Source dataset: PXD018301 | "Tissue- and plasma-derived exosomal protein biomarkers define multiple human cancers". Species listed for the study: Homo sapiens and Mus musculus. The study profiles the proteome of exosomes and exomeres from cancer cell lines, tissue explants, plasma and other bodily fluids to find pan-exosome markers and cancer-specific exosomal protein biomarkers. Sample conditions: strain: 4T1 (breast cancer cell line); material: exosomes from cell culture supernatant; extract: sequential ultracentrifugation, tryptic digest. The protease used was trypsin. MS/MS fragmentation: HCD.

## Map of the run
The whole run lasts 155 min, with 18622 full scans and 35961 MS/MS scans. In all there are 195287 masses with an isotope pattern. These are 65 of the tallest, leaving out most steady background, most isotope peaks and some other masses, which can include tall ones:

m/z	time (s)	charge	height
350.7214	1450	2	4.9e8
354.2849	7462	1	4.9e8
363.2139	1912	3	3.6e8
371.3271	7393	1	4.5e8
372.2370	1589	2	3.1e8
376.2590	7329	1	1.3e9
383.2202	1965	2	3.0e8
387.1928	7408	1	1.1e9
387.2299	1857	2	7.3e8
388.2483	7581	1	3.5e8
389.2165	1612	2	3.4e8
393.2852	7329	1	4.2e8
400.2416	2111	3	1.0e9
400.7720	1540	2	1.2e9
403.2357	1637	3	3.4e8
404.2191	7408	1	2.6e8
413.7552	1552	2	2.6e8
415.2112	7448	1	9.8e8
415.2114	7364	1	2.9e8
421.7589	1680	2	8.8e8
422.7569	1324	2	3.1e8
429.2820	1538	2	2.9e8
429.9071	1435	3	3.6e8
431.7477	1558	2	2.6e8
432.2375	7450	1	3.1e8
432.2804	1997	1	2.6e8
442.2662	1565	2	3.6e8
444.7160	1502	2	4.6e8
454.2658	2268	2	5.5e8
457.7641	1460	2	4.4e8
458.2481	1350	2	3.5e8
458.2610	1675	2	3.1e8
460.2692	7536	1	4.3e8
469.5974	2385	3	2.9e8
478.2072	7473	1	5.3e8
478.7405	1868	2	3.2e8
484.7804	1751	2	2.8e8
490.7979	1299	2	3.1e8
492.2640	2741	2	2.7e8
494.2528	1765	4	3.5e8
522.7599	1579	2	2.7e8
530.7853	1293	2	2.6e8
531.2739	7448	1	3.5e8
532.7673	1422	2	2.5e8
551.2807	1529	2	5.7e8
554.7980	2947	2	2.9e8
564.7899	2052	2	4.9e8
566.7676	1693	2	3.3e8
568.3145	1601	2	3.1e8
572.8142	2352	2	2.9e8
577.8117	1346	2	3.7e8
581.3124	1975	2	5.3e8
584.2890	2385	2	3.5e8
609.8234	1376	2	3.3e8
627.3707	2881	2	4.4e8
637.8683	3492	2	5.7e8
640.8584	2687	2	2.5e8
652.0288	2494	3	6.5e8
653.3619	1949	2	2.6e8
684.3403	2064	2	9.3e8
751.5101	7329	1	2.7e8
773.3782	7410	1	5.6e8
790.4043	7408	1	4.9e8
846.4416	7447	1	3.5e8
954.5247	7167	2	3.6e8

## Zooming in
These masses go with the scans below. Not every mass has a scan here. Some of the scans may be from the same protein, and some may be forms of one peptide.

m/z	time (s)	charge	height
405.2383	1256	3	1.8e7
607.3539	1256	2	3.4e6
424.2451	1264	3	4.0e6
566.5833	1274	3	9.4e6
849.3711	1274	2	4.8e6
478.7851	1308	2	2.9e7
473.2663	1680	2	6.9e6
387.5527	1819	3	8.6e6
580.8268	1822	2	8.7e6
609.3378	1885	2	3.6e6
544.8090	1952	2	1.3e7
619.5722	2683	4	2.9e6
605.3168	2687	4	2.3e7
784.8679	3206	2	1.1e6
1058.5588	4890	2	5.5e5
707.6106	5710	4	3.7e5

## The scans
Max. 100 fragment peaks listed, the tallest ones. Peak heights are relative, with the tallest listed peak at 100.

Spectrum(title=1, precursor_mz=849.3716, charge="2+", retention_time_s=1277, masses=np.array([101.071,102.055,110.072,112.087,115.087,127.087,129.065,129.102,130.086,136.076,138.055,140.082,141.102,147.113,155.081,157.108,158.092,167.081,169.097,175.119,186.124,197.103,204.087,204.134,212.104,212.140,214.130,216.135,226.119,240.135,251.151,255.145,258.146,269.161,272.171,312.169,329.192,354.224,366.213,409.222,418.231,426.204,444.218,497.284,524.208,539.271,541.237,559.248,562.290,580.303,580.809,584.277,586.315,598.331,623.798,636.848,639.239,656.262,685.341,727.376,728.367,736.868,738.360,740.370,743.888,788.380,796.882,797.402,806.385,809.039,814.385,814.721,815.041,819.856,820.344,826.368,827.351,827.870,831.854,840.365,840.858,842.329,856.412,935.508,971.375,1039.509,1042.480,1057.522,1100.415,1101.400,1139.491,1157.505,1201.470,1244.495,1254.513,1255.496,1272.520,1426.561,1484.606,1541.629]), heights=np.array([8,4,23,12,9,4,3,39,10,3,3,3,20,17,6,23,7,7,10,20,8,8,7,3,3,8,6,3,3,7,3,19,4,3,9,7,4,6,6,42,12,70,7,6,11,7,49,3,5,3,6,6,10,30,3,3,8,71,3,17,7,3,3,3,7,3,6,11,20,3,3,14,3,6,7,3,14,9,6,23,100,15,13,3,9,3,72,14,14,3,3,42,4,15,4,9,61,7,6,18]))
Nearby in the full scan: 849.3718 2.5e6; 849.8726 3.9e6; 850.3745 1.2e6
Explained peaks: imm(E) = 102.055, imm(R-NH3) = 112.087, internal GP-CO = 127.087, internal AP-CO = 141.102, internal GP = 155.081, y1-H2O = 157.108, y1-NH3 = 158.092, internal AP = 169.097, y1 = 175.119, b2-NH3 = 197.103, b2 = 214.130, internal APG = 226.119, y2-NH3 = 255.145, y2 = 272.171, y3-NH3 = 312.169, y3 = 329.192, y4-NH3 = 409.222, b4 = 426.204, y5 = 497.284, b5-NH3 = 524.208, b5 = 541.237, y6 = 598.331, b6-NH3 = 639.239, b6 = 656.262, y7 = 727.376, prec-H2O^2+ = 840.365, prec-NH3^2+ = 840.858, b8 = 842.329, y8 = 856.412, b9 = 971.375, y10 = 1042.480, b10 = 1100.415, y11-H2O = 1139.491, y11 = 1157.505, b11 = 1201.470, y12-H2O = 1254.513, y12-NH3 = 1255.496, b14 = 1426.561, y14 = 1484.606, y15 = 1541.629
What it could be:
1. RGPDDDGEEETAPGPR	99%
Source protein: Protein tweety homolog 3 (Ttyh3, Q6P5F7)

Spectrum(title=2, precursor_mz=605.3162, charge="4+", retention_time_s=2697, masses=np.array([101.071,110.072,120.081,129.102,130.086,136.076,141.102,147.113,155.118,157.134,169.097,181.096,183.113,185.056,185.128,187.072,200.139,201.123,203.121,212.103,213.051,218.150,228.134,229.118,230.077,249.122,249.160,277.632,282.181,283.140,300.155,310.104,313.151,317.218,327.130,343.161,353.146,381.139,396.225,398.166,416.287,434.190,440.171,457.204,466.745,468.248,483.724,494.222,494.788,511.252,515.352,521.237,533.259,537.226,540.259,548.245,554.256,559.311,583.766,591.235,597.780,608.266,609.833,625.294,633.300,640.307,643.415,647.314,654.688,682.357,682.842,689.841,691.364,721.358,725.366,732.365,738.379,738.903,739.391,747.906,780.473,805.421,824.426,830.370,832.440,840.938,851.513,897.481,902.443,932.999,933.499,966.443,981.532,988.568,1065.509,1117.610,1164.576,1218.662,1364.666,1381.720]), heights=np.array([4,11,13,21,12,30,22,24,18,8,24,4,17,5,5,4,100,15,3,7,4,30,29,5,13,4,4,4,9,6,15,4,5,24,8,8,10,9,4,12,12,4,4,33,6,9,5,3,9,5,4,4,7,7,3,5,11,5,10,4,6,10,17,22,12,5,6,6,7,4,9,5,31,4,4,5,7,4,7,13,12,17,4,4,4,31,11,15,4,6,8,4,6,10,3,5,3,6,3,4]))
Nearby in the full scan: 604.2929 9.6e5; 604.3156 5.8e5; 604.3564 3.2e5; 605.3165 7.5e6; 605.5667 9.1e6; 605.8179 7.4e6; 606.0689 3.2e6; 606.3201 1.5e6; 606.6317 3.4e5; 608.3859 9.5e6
Explained peaks: imm(Q) = 101.071, imm(H) = 110.072, y1-H2O = 129.102, y1-NH3 = 130.086, imm(Y) = 136.076, internal PA-CO = 141.102, y1 = 147.113, internal AL-CO = 157.134, internal PA = 169.097, internal AL = 185.128, internal AD = 187.072, a2 = 200.139, y2-NH3 = 201.123, internal NP = 212.103, y2 = 218.150, b2 = 228.134, internal ID = 229.118, internal DN = 230.077, internal PAL = 282.181, internal NPA = 283.140, internal LAD = 300.155, y3 = 317.218, internal DNP = 327.130, b3 = 343.161, internal NPAL = 396.225, internal DNPA = 398.166, y4 = 416.287, b4 = 457.204, internal PALAD = 468.248, y9^2+ = 494.788, y5 = 515.352, b5-NH3 = 537.226, b5 = 554.256, y10^2+ = 559.311, b6-NH3 = 608.266, y11^2+ = 609.833, b6 = 625.294, y6 = 643.415, y18^3+ = 654.688, y12-H2O^2+ = 682.357, y12^2+ = 691.364, b7-NH3 = 721.358, b7 = 738.379, y13-H2O^2+ = 738.903, y13-NH3^2+ = 739.391, y13^2+ = 747.906, y7 = 780.473, y14^2+ = 805.421, y15^2+ = 840.938, y8 = 851.513, y16^2+ = 897.481, y17^2+ = 932.999, y17^2+ 13C = 933.499, y18^2+ = 981.532, y9 = 988.568, y10 = 1117.610, y11 = 1218.662, y12 = 1381.720
What it could be:
1. NIDNPALADIYTEHAHQVVVAK	50%
2. NIDNPAIADIYTEHAHQVVVAK	50%
Source protein: WD repeat-containing protein 1 (Wdr1, O88342)

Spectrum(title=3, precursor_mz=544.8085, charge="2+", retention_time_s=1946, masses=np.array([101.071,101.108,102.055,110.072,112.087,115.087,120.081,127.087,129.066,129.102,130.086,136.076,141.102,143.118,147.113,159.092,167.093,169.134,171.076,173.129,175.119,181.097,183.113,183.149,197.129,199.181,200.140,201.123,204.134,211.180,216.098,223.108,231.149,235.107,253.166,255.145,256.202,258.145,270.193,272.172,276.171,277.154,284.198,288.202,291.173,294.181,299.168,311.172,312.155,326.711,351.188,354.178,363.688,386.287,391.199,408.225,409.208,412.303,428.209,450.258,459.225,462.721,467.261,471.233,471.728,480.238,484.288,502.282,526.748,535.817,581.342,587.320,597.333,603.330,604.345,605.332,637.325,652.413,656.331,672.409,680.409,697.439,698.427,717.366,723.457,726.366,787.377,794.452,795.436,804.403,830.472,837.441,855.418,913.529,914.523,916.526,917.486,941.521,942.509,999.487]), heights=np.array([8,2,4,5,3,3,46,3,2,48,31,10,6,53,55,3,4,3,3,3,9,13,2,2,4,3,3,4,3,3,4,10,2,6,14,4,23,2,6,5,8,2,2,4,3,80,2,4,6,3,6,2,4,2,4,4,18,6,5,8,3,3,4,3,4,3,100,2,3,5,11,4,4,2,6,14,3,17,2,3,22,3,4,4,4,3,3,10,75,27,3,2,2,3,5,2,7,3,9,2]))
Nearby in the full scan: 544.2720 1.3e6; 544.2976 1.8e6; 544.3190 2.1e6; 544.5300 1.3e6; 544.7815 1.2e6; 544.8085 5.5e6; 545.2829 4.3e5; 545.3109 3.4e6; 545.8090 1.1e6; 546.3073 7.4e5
Explained peaks: a1 = 101.108, imm(E) = 102.055, imm(F) = 120.081, y1-H2O = 129.102, y1-NH3 = 130.086, y1 = 147.113, b2 = 258.145, y2-H2O = 276.171, y2-NH3 = 277.154, y2 = 294.181, internal VNP = 311.172, y6-NH3^2+ = 351.188, y3-NH3 = 391.199, y3 = 408.225, b7 = 795.436, b8 = 942.509
What it could be:
1. KELVNPNFK	75%
2. something else	25%
Source protein: Retinoblastoma-like protein 2 (Rbl2, Q64700), if the peptide is right
Probable second peptide in the scan: LRVDPVNFK, charge 2, m/z 544.32; its peaks: b2 = 270.193, b4 = 484.288, b5 = 581.342, y5 = 604.345, b6 = 680.409, b7 = 794.452, b8 = 941.521

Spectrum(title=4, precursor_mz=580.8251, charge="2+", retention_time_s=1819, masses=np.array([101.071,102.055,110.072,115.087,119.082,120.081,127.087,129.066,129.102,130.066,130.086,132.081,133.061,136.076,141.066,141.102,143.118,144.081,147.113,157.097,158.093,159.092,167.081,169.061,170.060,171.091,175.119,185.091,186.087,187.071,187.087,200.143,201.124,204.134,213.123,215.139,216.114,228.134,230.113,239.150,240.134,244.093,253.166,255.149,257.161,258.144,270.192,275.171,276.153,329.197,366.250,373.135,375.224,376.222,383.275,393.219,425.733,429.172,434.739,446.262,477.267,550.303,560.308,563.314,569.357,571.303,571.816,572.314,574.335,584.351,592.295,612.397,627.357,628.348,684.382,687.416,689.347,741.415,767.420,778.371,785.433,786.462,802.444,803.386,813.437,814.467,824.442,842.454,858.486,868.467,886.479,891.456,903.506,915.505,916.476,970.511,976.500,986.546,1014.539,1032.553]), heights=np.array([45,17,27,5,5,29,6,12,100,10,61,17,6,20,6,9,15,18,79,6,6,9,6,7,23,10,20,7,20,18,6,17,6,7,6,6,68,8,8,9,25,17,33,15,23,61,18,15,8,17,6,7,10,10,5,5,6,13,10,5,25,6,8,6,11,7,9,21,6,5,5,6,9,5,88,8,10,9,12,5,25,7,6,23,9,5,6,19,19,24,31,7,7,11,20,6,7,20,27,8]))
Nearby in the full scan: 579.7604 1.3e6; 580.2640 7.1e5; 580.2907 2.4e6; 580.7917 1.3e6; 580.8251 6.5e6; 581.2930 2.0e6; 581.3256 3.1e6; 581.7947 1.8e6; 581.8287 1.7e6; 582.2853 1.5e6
Explained peaks: imm(Q) = 101.071, y1-H2O = 129.102, y1-NH3 = 130.086, y1 = 147.113, imm(W) = 159.092, b2-NH3 = 253.166, y2-H2O = 257.161, y2-NH3 = 258.144, b2 = 270.192, y2 = 275.171, b3-NH3 = 366.250, y3 = 376.222, b3 = 383.275, b6^2+ = 393.219, b7-H2O^2+ = 434.739, y4 = 477.267, b4 = 569.357, prec-H2O^2+ = 571.816, prec-NH3^2+ = 572.314, y5 = 592.295, b5 = 684.382, b6-H2O = 767.420, y6 = 778.371, b6 = 785.433, a7 = 858.486, b7-H2O = 868.467, b7 = 886.479, y7 = 891.456, a8 = 986.546, b8 = 1014.539
What it could be:
1. LRIWDTTQK	99%
Source protein: WD repeat-containing protein 1 (Wdr1, O88342)

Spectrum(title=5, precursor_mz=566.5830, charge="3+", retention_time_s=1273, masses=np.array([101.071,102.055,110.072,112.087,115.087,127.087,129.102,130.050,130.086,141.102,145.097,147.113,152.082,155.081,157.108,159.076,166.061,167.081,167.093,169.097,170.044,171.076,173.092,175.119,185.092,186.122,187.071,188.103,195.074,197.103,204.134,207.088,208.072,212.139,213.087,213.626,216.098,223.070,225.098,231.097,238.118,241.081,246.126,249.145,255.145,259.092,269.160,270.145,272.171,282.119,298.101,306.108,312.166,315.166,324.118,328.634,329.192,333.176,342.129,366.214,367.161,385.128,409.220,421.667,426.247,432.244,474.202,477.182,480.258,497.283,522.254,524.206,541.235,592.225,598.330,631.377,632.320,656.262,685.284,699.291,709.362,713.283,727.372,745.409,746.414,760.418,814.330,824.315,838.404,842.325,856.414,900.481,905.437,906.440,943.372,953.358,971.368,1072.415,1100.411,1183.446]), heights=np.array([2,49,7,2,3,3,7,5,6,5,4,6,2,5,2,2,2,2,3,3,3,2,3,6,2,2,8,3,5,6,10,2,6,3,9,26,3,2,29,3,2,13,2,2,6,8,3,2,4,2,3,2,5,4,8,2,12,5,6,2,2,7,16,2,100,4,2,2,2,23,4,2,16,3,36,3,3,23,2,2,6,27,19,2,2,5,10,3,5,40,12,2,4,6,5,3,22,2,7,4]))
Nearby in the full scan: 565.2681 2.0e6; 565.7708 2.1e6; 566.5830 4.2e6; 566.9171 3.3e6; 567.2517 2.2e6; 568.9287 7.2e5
Same neutral mass as scan 1, in a different charge state and at about the same time. The peaks in common include that scan's b10, y1, y2, y3, y5, y6, y7 and y8.
Explained peaks: imm(E) = 102.055, imm(R-NH3) = 112.087, internal GP-CO = 127.087, internal AP-CO = 141.102, internal TA-CO = 145.097, internal GP = 155.081, y1-H2O = 157.108, internal GE-CO = 159.076, internal AP = 169.097, internal TA = 173.092, y1 = 175.119, internal PD-CO = 185.092, internal GE = 187.071, b2-NH3 = 197.103, internal PD = 213.087, y4^2+ = 213.626, internal ET = 231.097, internal EE-H2O = 241.081, y5^2+ = 249.145, y2-NH3 = 255.145, internal EE = 259.092, internal TAP = 270.145, y2 = 272.171, y3-NH3 = 312.166, b6^2+ = 328.634, y3 = 329.192, y4-NH3 = 409.220, b8^2+ = 421.667, y4 = 426.247, b9-H2O^2+ = 477.182, y5-NH3 = 480.258, y5 = 497.283, b5-NH3 = 524.206, b5 = 541.235, b11-H2O^2+ = 592.225, y6 = 598.330, b6 = 656.262, b13^2+ = 685.284, y7-H2O = 709.362, b7 = 713.283, y7 = 727.372, a8 = 814.330, b8-H2O = 824.315, y8-H2O = 838.404, b8 = 842.325, y8 = 856.414, a9 = 943.372, b9-H2O = 953.358, b9 = 971.368, a10 = 1072.415, b10 = 1100.411, b11-H2O = 1183.446
What it could be:
1. RGPDDDGEEETAPGPR	99%
Source protein: Protein tweety homolog 3 (Ttyh3, Q6P5F7)

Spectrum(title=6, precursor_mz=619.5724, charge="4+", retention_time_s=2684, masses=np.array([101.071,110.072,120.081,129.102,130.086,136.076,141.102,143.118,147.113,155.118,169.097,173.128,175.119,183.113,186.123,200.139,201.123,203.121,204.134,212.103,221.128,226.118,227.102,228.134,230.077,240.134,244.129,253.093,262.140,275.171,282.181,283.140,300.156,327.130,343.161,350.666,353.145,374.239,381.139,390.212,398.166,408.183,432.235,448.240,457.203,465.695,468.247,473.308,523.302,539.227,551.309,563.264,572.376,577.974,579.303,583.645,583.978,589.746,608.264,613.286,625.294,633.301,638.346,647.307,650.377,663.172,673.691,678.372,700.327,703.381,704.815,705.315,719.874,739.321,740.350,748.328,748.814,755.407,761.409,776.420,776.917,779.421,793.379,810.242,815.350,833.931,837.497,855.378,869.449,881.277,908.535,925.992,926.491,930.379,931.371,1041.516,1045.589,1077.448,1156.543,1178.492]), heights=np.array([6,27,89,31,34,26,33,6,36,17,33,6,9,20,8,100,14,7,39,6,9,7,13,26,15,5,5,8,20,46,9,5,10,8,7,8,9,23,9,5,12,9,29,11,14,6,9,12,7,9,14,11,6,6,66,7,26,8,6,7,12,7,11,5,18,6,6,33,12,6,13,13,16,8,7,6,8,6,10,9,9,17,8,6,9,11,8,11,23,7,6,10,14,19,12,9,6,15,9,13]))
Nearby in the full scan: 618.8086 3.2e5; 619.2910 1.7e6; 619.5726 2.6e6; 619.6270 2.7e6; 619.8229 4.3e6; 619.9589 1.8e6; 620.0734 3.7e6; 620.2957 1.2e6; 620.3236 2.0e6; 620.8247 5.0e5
Explained peaks: none
What it could be: no reliable match

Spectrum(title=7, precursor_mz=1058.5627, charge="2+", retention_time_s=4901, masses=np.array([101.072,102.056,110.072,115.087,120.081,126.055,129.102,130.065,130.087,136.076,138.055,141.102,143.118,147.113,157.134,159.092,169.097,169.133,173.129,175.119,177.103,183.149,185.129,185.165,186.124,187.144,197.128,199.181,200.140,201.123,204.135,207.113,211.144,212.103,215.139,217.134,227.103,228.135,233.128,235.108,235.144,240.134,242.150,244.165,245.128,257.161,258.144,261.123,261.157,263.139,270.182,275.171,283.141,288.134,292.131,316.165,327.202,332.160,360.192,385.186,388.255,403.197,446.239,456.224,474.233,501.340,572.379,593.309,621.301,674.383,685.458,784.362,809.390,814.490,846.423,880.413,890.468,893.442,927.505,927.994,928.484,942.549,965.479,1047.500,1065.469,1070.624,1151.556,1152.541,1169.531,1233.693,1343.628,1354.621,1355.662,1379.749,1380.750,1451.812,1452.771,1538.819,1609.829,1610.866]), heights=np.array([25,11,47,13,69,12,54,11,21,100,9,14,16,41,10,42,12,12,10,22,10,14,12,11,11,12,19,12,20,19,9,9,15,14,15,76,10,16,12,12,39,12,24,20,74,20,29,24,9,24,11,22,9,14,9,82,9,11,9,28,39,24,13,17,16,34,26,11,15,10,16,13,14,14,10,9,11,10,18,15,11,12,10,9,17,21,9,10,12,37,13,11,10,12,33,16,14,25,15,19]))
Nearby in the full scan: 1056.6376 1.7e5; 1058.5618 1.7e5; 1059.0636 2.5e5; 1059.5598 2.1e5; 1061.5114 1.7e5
Explained peaks: imm(Q) = 101.072, imm(E) = 102.056, imm(F) = 120.081, y1-H2O = 129.102, y1-NH3 = 130.087, imm(Y) = 136.076, y1 = 147.113, a2 = 235.144, b2-H2O = 245.128, y2-H2O = 257.161, y2-NH3 = 258.144, b2 = 263.139, y2 = 275.171, internal PFA = 316.165, b3 = 360.192, y3 = 388.255, internal PFAS = 403.197, internal PFASA = 474.233, y4 = 501.340, y5 = 572.379, internal PFASAF = 621.301, y6 = 685.458, y7 = 814.490, y16^2+ = 927.505, y8 = 942.549, y9 = 1070.624, y10 = 1233.693, y11 = 1380.750, y12 = 1451.812, y13 = 1538.819
What it could be:
1. VYPFASAFYQQELALLQK	99%
Source protein: IQ motif containing GTPase activating protein 3 (Iqgap3, F8VQ29)

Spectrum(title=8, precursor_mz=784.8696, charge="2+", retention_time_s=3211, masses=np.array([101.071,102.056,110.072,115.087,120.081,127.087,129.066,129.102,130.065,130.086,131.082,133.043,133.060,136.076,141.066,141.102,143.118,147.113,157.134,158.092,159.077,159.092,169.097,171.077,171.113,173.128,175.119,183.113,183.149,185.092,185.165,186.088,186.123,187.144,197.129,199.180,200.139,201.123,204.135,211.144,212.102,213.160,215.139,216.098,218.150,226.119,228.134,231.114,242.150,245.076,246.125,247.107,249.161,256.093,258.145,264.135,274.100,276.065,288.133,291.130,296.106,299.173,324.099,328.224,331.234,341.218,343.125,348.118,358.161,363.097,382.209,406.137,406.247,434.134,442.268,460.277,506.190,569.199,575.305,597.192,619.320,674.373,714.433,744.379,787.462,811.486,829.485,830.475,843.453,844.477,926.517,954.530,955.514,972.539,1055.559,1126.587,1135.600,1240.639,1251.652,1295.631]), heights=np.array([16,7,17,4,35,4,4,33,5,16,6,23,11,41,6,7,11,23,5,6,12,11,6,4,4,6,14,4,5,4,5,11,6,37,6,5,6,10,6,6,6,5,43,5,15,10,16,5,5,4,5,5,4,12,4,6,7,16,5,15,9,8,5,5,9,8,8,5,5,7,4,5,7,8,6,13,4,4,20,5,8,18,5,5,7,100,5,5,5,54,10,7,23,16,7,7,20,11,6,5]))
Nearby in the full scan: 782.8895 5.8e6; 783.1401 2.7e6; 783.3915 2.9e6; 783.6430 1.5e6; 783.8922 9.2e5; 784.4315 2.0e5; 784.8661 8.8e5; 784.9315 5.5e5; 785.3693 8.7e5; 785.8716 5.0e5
Explained peaks: imm(Q) = 101.071, imm(E) = 102.056, y1-H2O = 129.102, y1-NH3 = 130.086, a2 = 131.082, imm(C(cam)) = 133.043, imm(Y) = 136.076, b2-H2O = 141.066, y1 = 147.113, b2 = 159.077, y2-H2O = 200.139, y2-NH3 = 201.123, y2 = 218.150, b3-H2O = 256.093, b3 = 274.100, internal QGL = 299.173, y3 = 331.234, internal DEL = 358.161, internal SDC(cam) = 363.097, a4 = 406.137, b4 = 434.134, y4-H2O = 442.268, y4 = 460.277, a5 = 569.199, y5 = 575.305, b5 = 597.192, y6 = 674.373, y7 = 787.462, y8 = 844.477, y9-H2O = 954.530, y9-NH3 = 955.514, y9 = 972.539, y10 = 1135.600, y11 = 1295.631
What it could be:
1. ASDC(cam)YQGLVDELAK	99%
Source protein: IQ motif containing GTPase activating protein 3 (Iqgap3, F8VQ29)
Probable second peptide in the scan: TLINAEDPPMIVVR, charge 2, m/z 784.43; its peaks: y1 = 175.119, b2 = 215.139, b3 = 328.224, y6 = 714.433, y7 = 811.486, y8 = 926.517, y9 = 1055.559, y10 = 1126.587, y11 = 1240.639

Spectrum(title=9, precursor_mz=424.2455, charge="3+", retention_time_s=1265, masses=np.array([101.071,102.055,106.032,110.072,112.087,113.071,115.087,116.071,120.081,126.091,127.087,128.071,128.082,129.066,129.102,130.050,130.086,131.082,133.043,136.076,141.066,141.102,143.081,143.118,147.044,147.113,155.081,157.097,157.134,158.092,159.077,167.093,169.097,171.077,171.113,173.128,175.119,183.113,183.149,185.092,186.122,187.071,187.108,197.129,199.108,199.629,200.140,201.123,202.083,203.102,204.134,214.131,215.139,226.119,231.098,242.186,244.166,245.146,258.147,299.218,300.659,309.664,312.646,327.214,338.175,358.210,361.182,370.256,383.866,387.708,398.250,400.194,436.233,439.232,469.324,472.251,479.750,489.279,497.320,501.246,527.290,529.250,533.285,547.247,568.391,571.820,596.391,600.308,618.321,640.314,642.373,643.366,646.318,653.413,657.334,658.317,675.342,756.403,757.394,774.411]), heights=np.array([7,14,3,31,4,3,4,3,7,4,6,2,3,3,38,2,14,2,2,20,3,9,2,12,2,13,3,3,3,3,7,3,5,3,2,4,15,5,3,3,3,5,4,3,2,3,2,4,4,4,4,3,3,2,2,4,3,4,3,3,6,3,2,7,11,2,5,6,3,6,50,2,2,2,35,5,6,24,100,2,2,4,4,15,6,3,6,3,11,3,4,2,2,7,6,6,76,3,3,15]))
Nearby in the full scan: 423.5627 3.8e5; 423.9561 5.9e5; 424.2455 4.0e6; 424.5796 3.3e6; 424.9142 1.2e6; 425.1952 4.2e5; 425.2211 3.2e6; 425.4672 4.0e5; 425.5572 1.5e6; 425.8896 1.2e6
Explained peaks: imm(E) = 102.055, imm(R-NH3) = 112.087, y1-H2O = 129.102, y1-NH3 = 130.086, internal AV-CO = 143.118, y1 = 147.113, internal VG = 157.097, internal GE-CO = 159.077, internal AV = 171.113, internal GE = 187.071, b3^2+ = 199.629, b1 = 214.131, y4^2+ = 245.146, y2-H2O = 258.147, a2 = 299.218, y5-H2O^2+ = 300.659, y5^2+ = 309.664, b2 = 327.214, y6^2+ = 338.175, a3 = 370.256, y7^2+ = 387.708, b3 = 398.250, internal GEGR = 400.194, a4 = 469.324, y4-NH3 = 472.251, y4 = 489.279, b4 = 497.320, a5 = 568.391, b5 = 596.391, y5-H2O = 600.308, y5 = 618.321, b6 = 653.413, y6-H2O = 657.334, y6-NH3 = 658.317, y6 = 675.342, y7-H2O = 756.403, y7 = 774.411
What it could be:
1. (cam)-RIAVVGEGREK	85%
2. something else	15%
Source protein: WD repeat-containing protein 1 (Wdr1, O88342)

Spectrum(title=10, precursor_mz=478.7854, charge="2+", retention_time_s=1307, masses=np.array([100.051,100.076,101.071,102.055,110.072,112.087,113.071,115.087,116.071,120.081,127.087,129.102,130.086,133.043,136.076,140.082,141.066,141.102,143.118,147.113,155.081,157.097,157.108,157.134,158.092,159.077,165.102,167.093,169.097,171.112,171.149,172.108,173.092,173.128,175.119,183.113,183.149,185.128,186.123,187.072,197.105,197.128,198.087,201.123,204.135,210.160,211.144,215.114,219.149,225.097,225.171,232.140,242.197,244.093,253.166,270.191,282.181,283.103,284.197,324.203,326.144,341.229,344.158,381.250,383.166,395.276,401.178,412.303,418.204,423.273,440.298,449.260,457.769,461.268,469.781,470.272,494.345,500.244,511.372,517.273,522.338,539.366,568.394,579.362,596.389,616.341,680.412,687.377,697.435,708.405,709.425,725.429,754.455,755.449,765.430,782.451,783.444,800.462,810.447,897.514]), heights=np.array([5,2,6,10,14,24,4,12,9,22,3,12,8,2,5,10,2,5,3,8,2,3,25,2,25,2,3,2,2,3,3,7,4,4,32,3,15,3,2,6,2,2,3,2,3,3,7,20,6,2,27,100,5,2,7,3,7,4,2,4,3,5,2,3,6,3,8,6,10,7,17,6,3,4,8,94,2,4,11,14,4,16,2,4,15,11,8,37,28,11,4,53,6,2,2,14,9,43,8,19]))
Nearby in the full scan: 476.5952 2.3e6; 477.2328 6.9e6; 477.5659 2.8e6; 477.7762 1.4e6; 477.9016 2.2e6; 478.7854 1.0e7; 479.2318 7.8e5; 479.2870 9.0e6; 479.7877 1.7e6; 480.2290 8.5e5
Explained peaks: imm(E) = 102.055, imm(R-NH3) = 112.087, internal VG-CO = 129.102, internal AV-CO = 143.118, internal VG = 157.097, y1-H2O = 157.108, internal IA-CO = 157.134, y1-NH3 = 158.092, internal GE-CO = 159.077, internal AV = 171.112, y1 = 175.119, internal IA = 185.128, internal GE = 187.072, y2-NH3 = 215.114, y2 = 232.140, a2 = 242.197, internal GEG = 244.093, b2-NH3 = 253.166, b2 = 270.191, internal IAV = 284.197, b3-NH3 = 324.203, b3 = 341.229, y3-NH3 = 344.158, y4-NH3 = 401.178, a4 = 412.303, y4 = 418.204, b4-NH3 = 423.273, b4 = 440.298, prec-H2O^2+ = 469.781, prec-NH3^2+ = 470.272, y5-NH3 = 500.244, a5 = 511.372, y5 = 517.273, b5-NH3 = 522.338, b5 = 539.366, a6 = 568.394, b6-NH3 = 579.362, b6 = 596.389, y6 = 616.341, y7 = 687.377, a7 = 697.435, b7-NH3 = 708.405, b7 = 725.429, a8 = 754.455, b8-NH3 = 765.430, b8 = 782.451, y8 = 800.462
What it could be:
1. RIAVVGEGR	99%
Source protein: WD repeat-containing protein 1 (Wdr1, O88342)

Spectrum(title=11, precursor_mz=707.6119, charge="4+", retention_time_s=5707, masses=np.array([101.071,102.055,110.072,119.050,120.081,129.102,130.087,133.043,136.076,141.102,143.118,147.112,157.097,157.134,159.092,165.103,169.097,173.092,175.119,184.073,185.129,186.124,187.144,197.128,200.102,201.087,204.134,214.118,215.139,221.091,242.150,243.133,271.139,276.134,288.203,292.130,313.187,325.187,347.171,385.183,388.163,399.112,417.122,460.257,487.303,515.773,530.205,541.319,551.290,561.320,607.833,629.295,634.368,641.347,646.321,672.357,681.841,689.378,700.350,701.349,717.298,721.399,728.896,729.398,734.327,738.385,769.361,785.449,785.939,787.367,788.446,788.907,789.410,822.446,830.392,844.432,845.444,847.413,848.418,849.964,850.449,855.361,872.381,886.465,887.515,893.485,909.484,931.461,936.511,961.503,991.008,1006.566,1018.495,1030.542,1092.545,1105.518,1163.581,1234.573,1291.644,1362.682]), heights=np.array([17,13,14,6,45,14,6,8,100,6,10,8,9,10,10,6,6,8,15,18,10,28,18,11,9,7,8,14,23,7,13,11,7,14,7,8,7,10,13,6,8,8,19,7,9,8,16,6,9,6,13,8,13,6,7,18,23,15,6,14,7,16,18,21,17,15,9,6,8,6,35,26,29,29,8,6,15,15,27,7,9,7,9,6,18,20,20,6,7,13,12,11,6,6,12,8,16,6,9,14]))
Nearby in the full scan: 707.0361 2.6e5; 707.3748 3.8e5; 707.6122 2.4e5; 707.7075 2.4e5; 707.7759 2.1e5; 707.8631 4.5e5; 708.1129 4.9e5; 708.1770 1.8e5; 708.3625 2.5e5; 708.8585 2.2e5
Explained peaks: imm(Q) = 101.071, imm(H) = 110.072, imm(F) = 120.081, y1-H2O = 129.102, y1-NH3 = 130.087, imm(C(cam)) = 133.043, imm(Y) = 136.076, y1 = 147.112, internal GAI = 242.150, internal AQA = 271.139, b2 = 276.134, internal YGA = 292.130, internal QAL = 313.187, b3 = 347.171, internal LC(cam)N = 388.163, b4 = 460.257, y4 = 541.319, y10^2+ = 646.321, y11^2+ = 681.841, y5 = 701.349, b6-NH3 = 717.298, b6 = 734.327, y12^2+ = 738.385, y13^2+ = 788.907, y13^2+ 13C = 789.410, b7-NH3 = 830.392, y14^2+ = 845.444, b7 = 847.413, y6 = 848.418, y16^2+ = 909.484, y7 = 961.503, y17^2+ = 991.008, y8 = 1092.545, y9 = 1163.581, y10 = 1291.644, y11 = 1362.682
What it could be:
1. FQALC(cam)NLYGAITIAQAMIFC(cam)HTRK	99%
Source protein: ATP-dependent RNA helicase DDX19A (Ddx19a, Q61655) (or a close relative)

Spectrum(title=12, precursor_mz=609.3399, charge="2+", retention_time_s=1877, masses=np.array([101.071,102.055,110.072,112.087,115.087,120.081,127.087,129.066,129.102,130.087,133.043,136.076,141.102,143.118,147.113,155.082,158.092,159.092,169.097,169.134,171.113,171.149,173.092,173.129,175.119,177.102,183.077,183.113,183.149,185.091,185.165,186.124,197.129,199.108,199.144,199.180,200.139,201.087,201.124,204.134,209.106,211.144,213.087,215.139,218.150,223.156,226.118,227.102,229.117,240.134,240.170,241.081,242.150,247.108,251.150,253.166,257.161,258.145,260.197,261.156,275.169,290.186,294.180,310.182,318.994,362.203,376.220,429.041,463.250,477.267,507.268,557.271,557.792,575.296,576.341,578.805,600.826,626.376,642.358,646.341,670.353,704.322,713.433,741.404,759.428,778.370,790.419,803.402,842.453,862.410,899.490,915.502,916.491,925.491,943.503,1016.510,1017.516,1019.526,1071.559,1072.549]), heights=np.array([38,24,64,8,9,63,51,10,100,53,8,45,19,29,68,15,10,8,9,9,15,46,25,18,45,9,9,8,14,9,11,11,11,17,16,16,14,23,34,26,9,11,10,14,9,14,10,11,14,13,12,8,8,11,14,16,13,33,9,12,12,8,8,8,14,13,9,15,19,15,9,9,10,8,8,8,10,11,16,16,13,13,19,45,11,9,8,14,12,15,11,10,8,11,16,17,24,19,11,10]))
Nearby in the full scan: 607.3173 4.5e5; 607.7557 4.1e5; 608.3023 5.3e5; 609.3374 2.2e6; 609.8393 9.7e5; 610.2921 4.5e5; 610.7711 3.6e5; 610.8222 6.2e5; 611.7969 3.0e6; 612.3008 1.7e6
Relative to scan 4, this peptide measures about 57.03 Da heavier. The peaks in common include that scan's y1, y2, y3, y4 and y6. Moved by the same mass: scan 4's b4 to 626.376, b5 to 741.404, b6 to 842.453, b7 to 943.503, b8 to 1071.559.
Explained peaks: imm(Q) = 101.071, imm(R-NH3) = 112.087, y1-H2O = 129.102, y1-NH3 = 130.087, a1 = 143.118, y1 = 147.113, imm(W) = 159.092, b1 = 171.113, y2-H2O = 257.161, y2-NH3 = 258.145, y2 = 275.169, b5-H2O^2+ = 362.203, y3 = 376.220, b7-H2O^2+ = 463.250, y4 = 477.267, prec-NH3^2+ = 600.826, b4 = 626.376, b5 = 741.404, y6 = 778.370, b6 = 842.453, a7 = 915.502, b7-H2O = 925.491, b7 = 943.503, b8 = 1071.559
What it could be:
1. (cam)-LRIWDTTQK	70%
2. something else	30%
Source protein: WD repeat-containing protein 1 (Wdr1, O88342), if the peptide is right

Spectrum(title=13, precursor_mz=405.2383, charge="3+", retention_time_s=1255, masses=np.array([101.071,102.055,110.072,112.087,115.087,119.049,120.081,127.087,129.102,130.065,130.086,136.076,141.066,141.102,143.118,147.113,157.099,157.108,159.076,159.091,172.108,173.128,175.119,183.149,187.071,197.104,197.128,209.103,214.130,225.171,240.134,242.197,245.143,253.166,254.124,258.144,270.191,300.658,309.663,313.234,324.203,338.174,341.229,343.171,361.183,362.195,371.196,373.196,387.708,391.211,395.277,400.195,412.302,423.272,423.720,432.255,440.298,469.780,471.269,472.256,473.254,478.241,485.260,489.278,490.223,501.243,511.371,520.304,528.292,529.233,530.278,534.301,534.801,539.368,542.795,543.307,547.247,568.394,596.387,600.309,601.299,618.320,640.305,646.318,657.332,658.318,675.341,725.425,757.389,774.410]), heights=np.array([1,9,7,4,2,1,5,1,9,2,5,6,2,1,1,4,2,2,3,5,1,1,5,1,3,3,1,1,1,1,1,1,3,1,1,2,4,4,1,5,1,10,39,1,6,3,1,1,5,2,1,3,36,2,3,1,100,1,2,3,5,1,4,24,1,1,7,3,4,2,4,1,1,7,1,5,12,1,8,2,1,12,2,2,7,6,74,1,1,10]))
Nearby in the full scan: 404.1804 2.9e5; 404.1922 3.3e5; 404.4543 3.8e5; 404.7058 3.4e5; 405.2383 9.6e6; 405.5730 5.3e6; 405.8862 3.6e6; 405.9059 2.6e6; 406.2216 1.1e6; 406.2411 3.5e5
Compared with scan 9, this peptide measures about 57.02 Da lighter. The peaks in common include scan 9's y4, y4^2+, y5, y5^2+, y6, y6^2+, y7 and y7^2+. Shifted by that mass: that scan's b2 to 270.191, b3 to 341.229, b4 to 440.298, b5 to 539.368, b6 to 596.387.
Explained peaks: imm(E) = 102.055, imm(R-NH3) = 112.087, b2-NH3^2+ = 127.087, y1-H2O = 129.102, y1-NH3 = 130.086, y1 = 147.113, internal VG = 157.099, internal GE-CO = 159.076, internal GE = 187.071, internal GR = 214.130, a2 = 242.197, y4^2+ = 245.143, b2-NH3 = 253.166, y2-H2O = 258.144, b2 = 270.191, y5-H2O^2+ = 300.658, y5^2+ = 309.663, a3 = 313.234, b3-NH3 = 324.203, y6^2+ = 338.174, b3 = 341.229, internal EGR = 343.171, y7^2+ = 387.708, internal GEGR = 400.195, a4 = 412.302, b4-NH3 = 423.272, y3 = 432.255, b4 = 440.298, b9^2+ = 469.780, y4-H2O = 471.269, y4 = 489.278, a5 = 511.371, b10^2+ = 534.301, b10^2+ 13C = 534.801, b5 = 539.368, a6 = 568.394, b6 = 596.387, y5-H2O = 600.309, y5-NH3 = 601.299, y5 = 618.320, y6-H2O = 657.332, y6-NH3 = 658.318, y6 = 675.341, b7 = 725.425, y7-NH3 = 757.389, y7 = 774.410
What it could be:
1. RIAVVGEGREK	99%
Source protein: WD repeat-containing protein 1 (Wdr1, O88342)

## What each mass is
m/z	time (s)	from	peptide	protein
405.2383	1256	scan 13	RIAVVGEGREK	Wdr1
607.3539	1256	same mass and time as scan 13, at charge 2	RIAVVGEGREK	Wdr1
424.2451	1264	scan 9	(cam)-RIAVVGEGREK	Wdr1
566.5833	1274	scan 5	RGPDDDGEEETAPGPR	Ttyh3
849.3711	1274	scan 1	RGPDDDGEEETAPGPR	Ttyh3
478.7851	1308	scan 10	RIAVVGEGR	Wdr1
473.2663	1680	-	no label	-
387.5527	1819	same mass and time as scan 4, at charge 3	LRIWDTTQK	Wdr1
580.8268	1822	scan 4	LRIWDTTQK	Wdr1
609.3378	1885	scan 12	(cam)-LRIWDTTQK (uncertain)	Wdr1, if the peptide is right
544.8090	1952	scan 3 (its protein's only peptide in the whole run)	KELVNPNFK (uncertain)	Rbl2, if the peptide is right (rests on one peptide)
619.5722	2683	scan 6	no label	-
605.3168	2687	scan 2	NIDNPALADIYTEHAHQVVVAK (I or L uncertain)	Wdr1
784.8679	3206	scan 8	ASDC(cam)YQGLVDELAK	Iqgap3
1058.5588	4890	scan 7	VYPFASAFYQQELALLQK	Iqgap3
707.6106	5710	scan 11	FQALC(cam)NLYGAITIAQAMIFC(cam)HTRK	Ddx19a (or a close relative)

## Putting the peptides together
- Scans 2, 4, 9, 10 and 13: 4 peptides of WD repeat-containing protein 1 (Wdr1, O88342). These scans cover residues 44-65, 82-90 and 116-126 of its 606 residues. Scan 12 may belong here too.
- Scans 7 and 8: 2 peptides of IQ motif containing GTPase activating protein 3 (Iqgap3, F8VQ29). These scans cover residues 410-427 and 1456-1469 of its 1632 residues.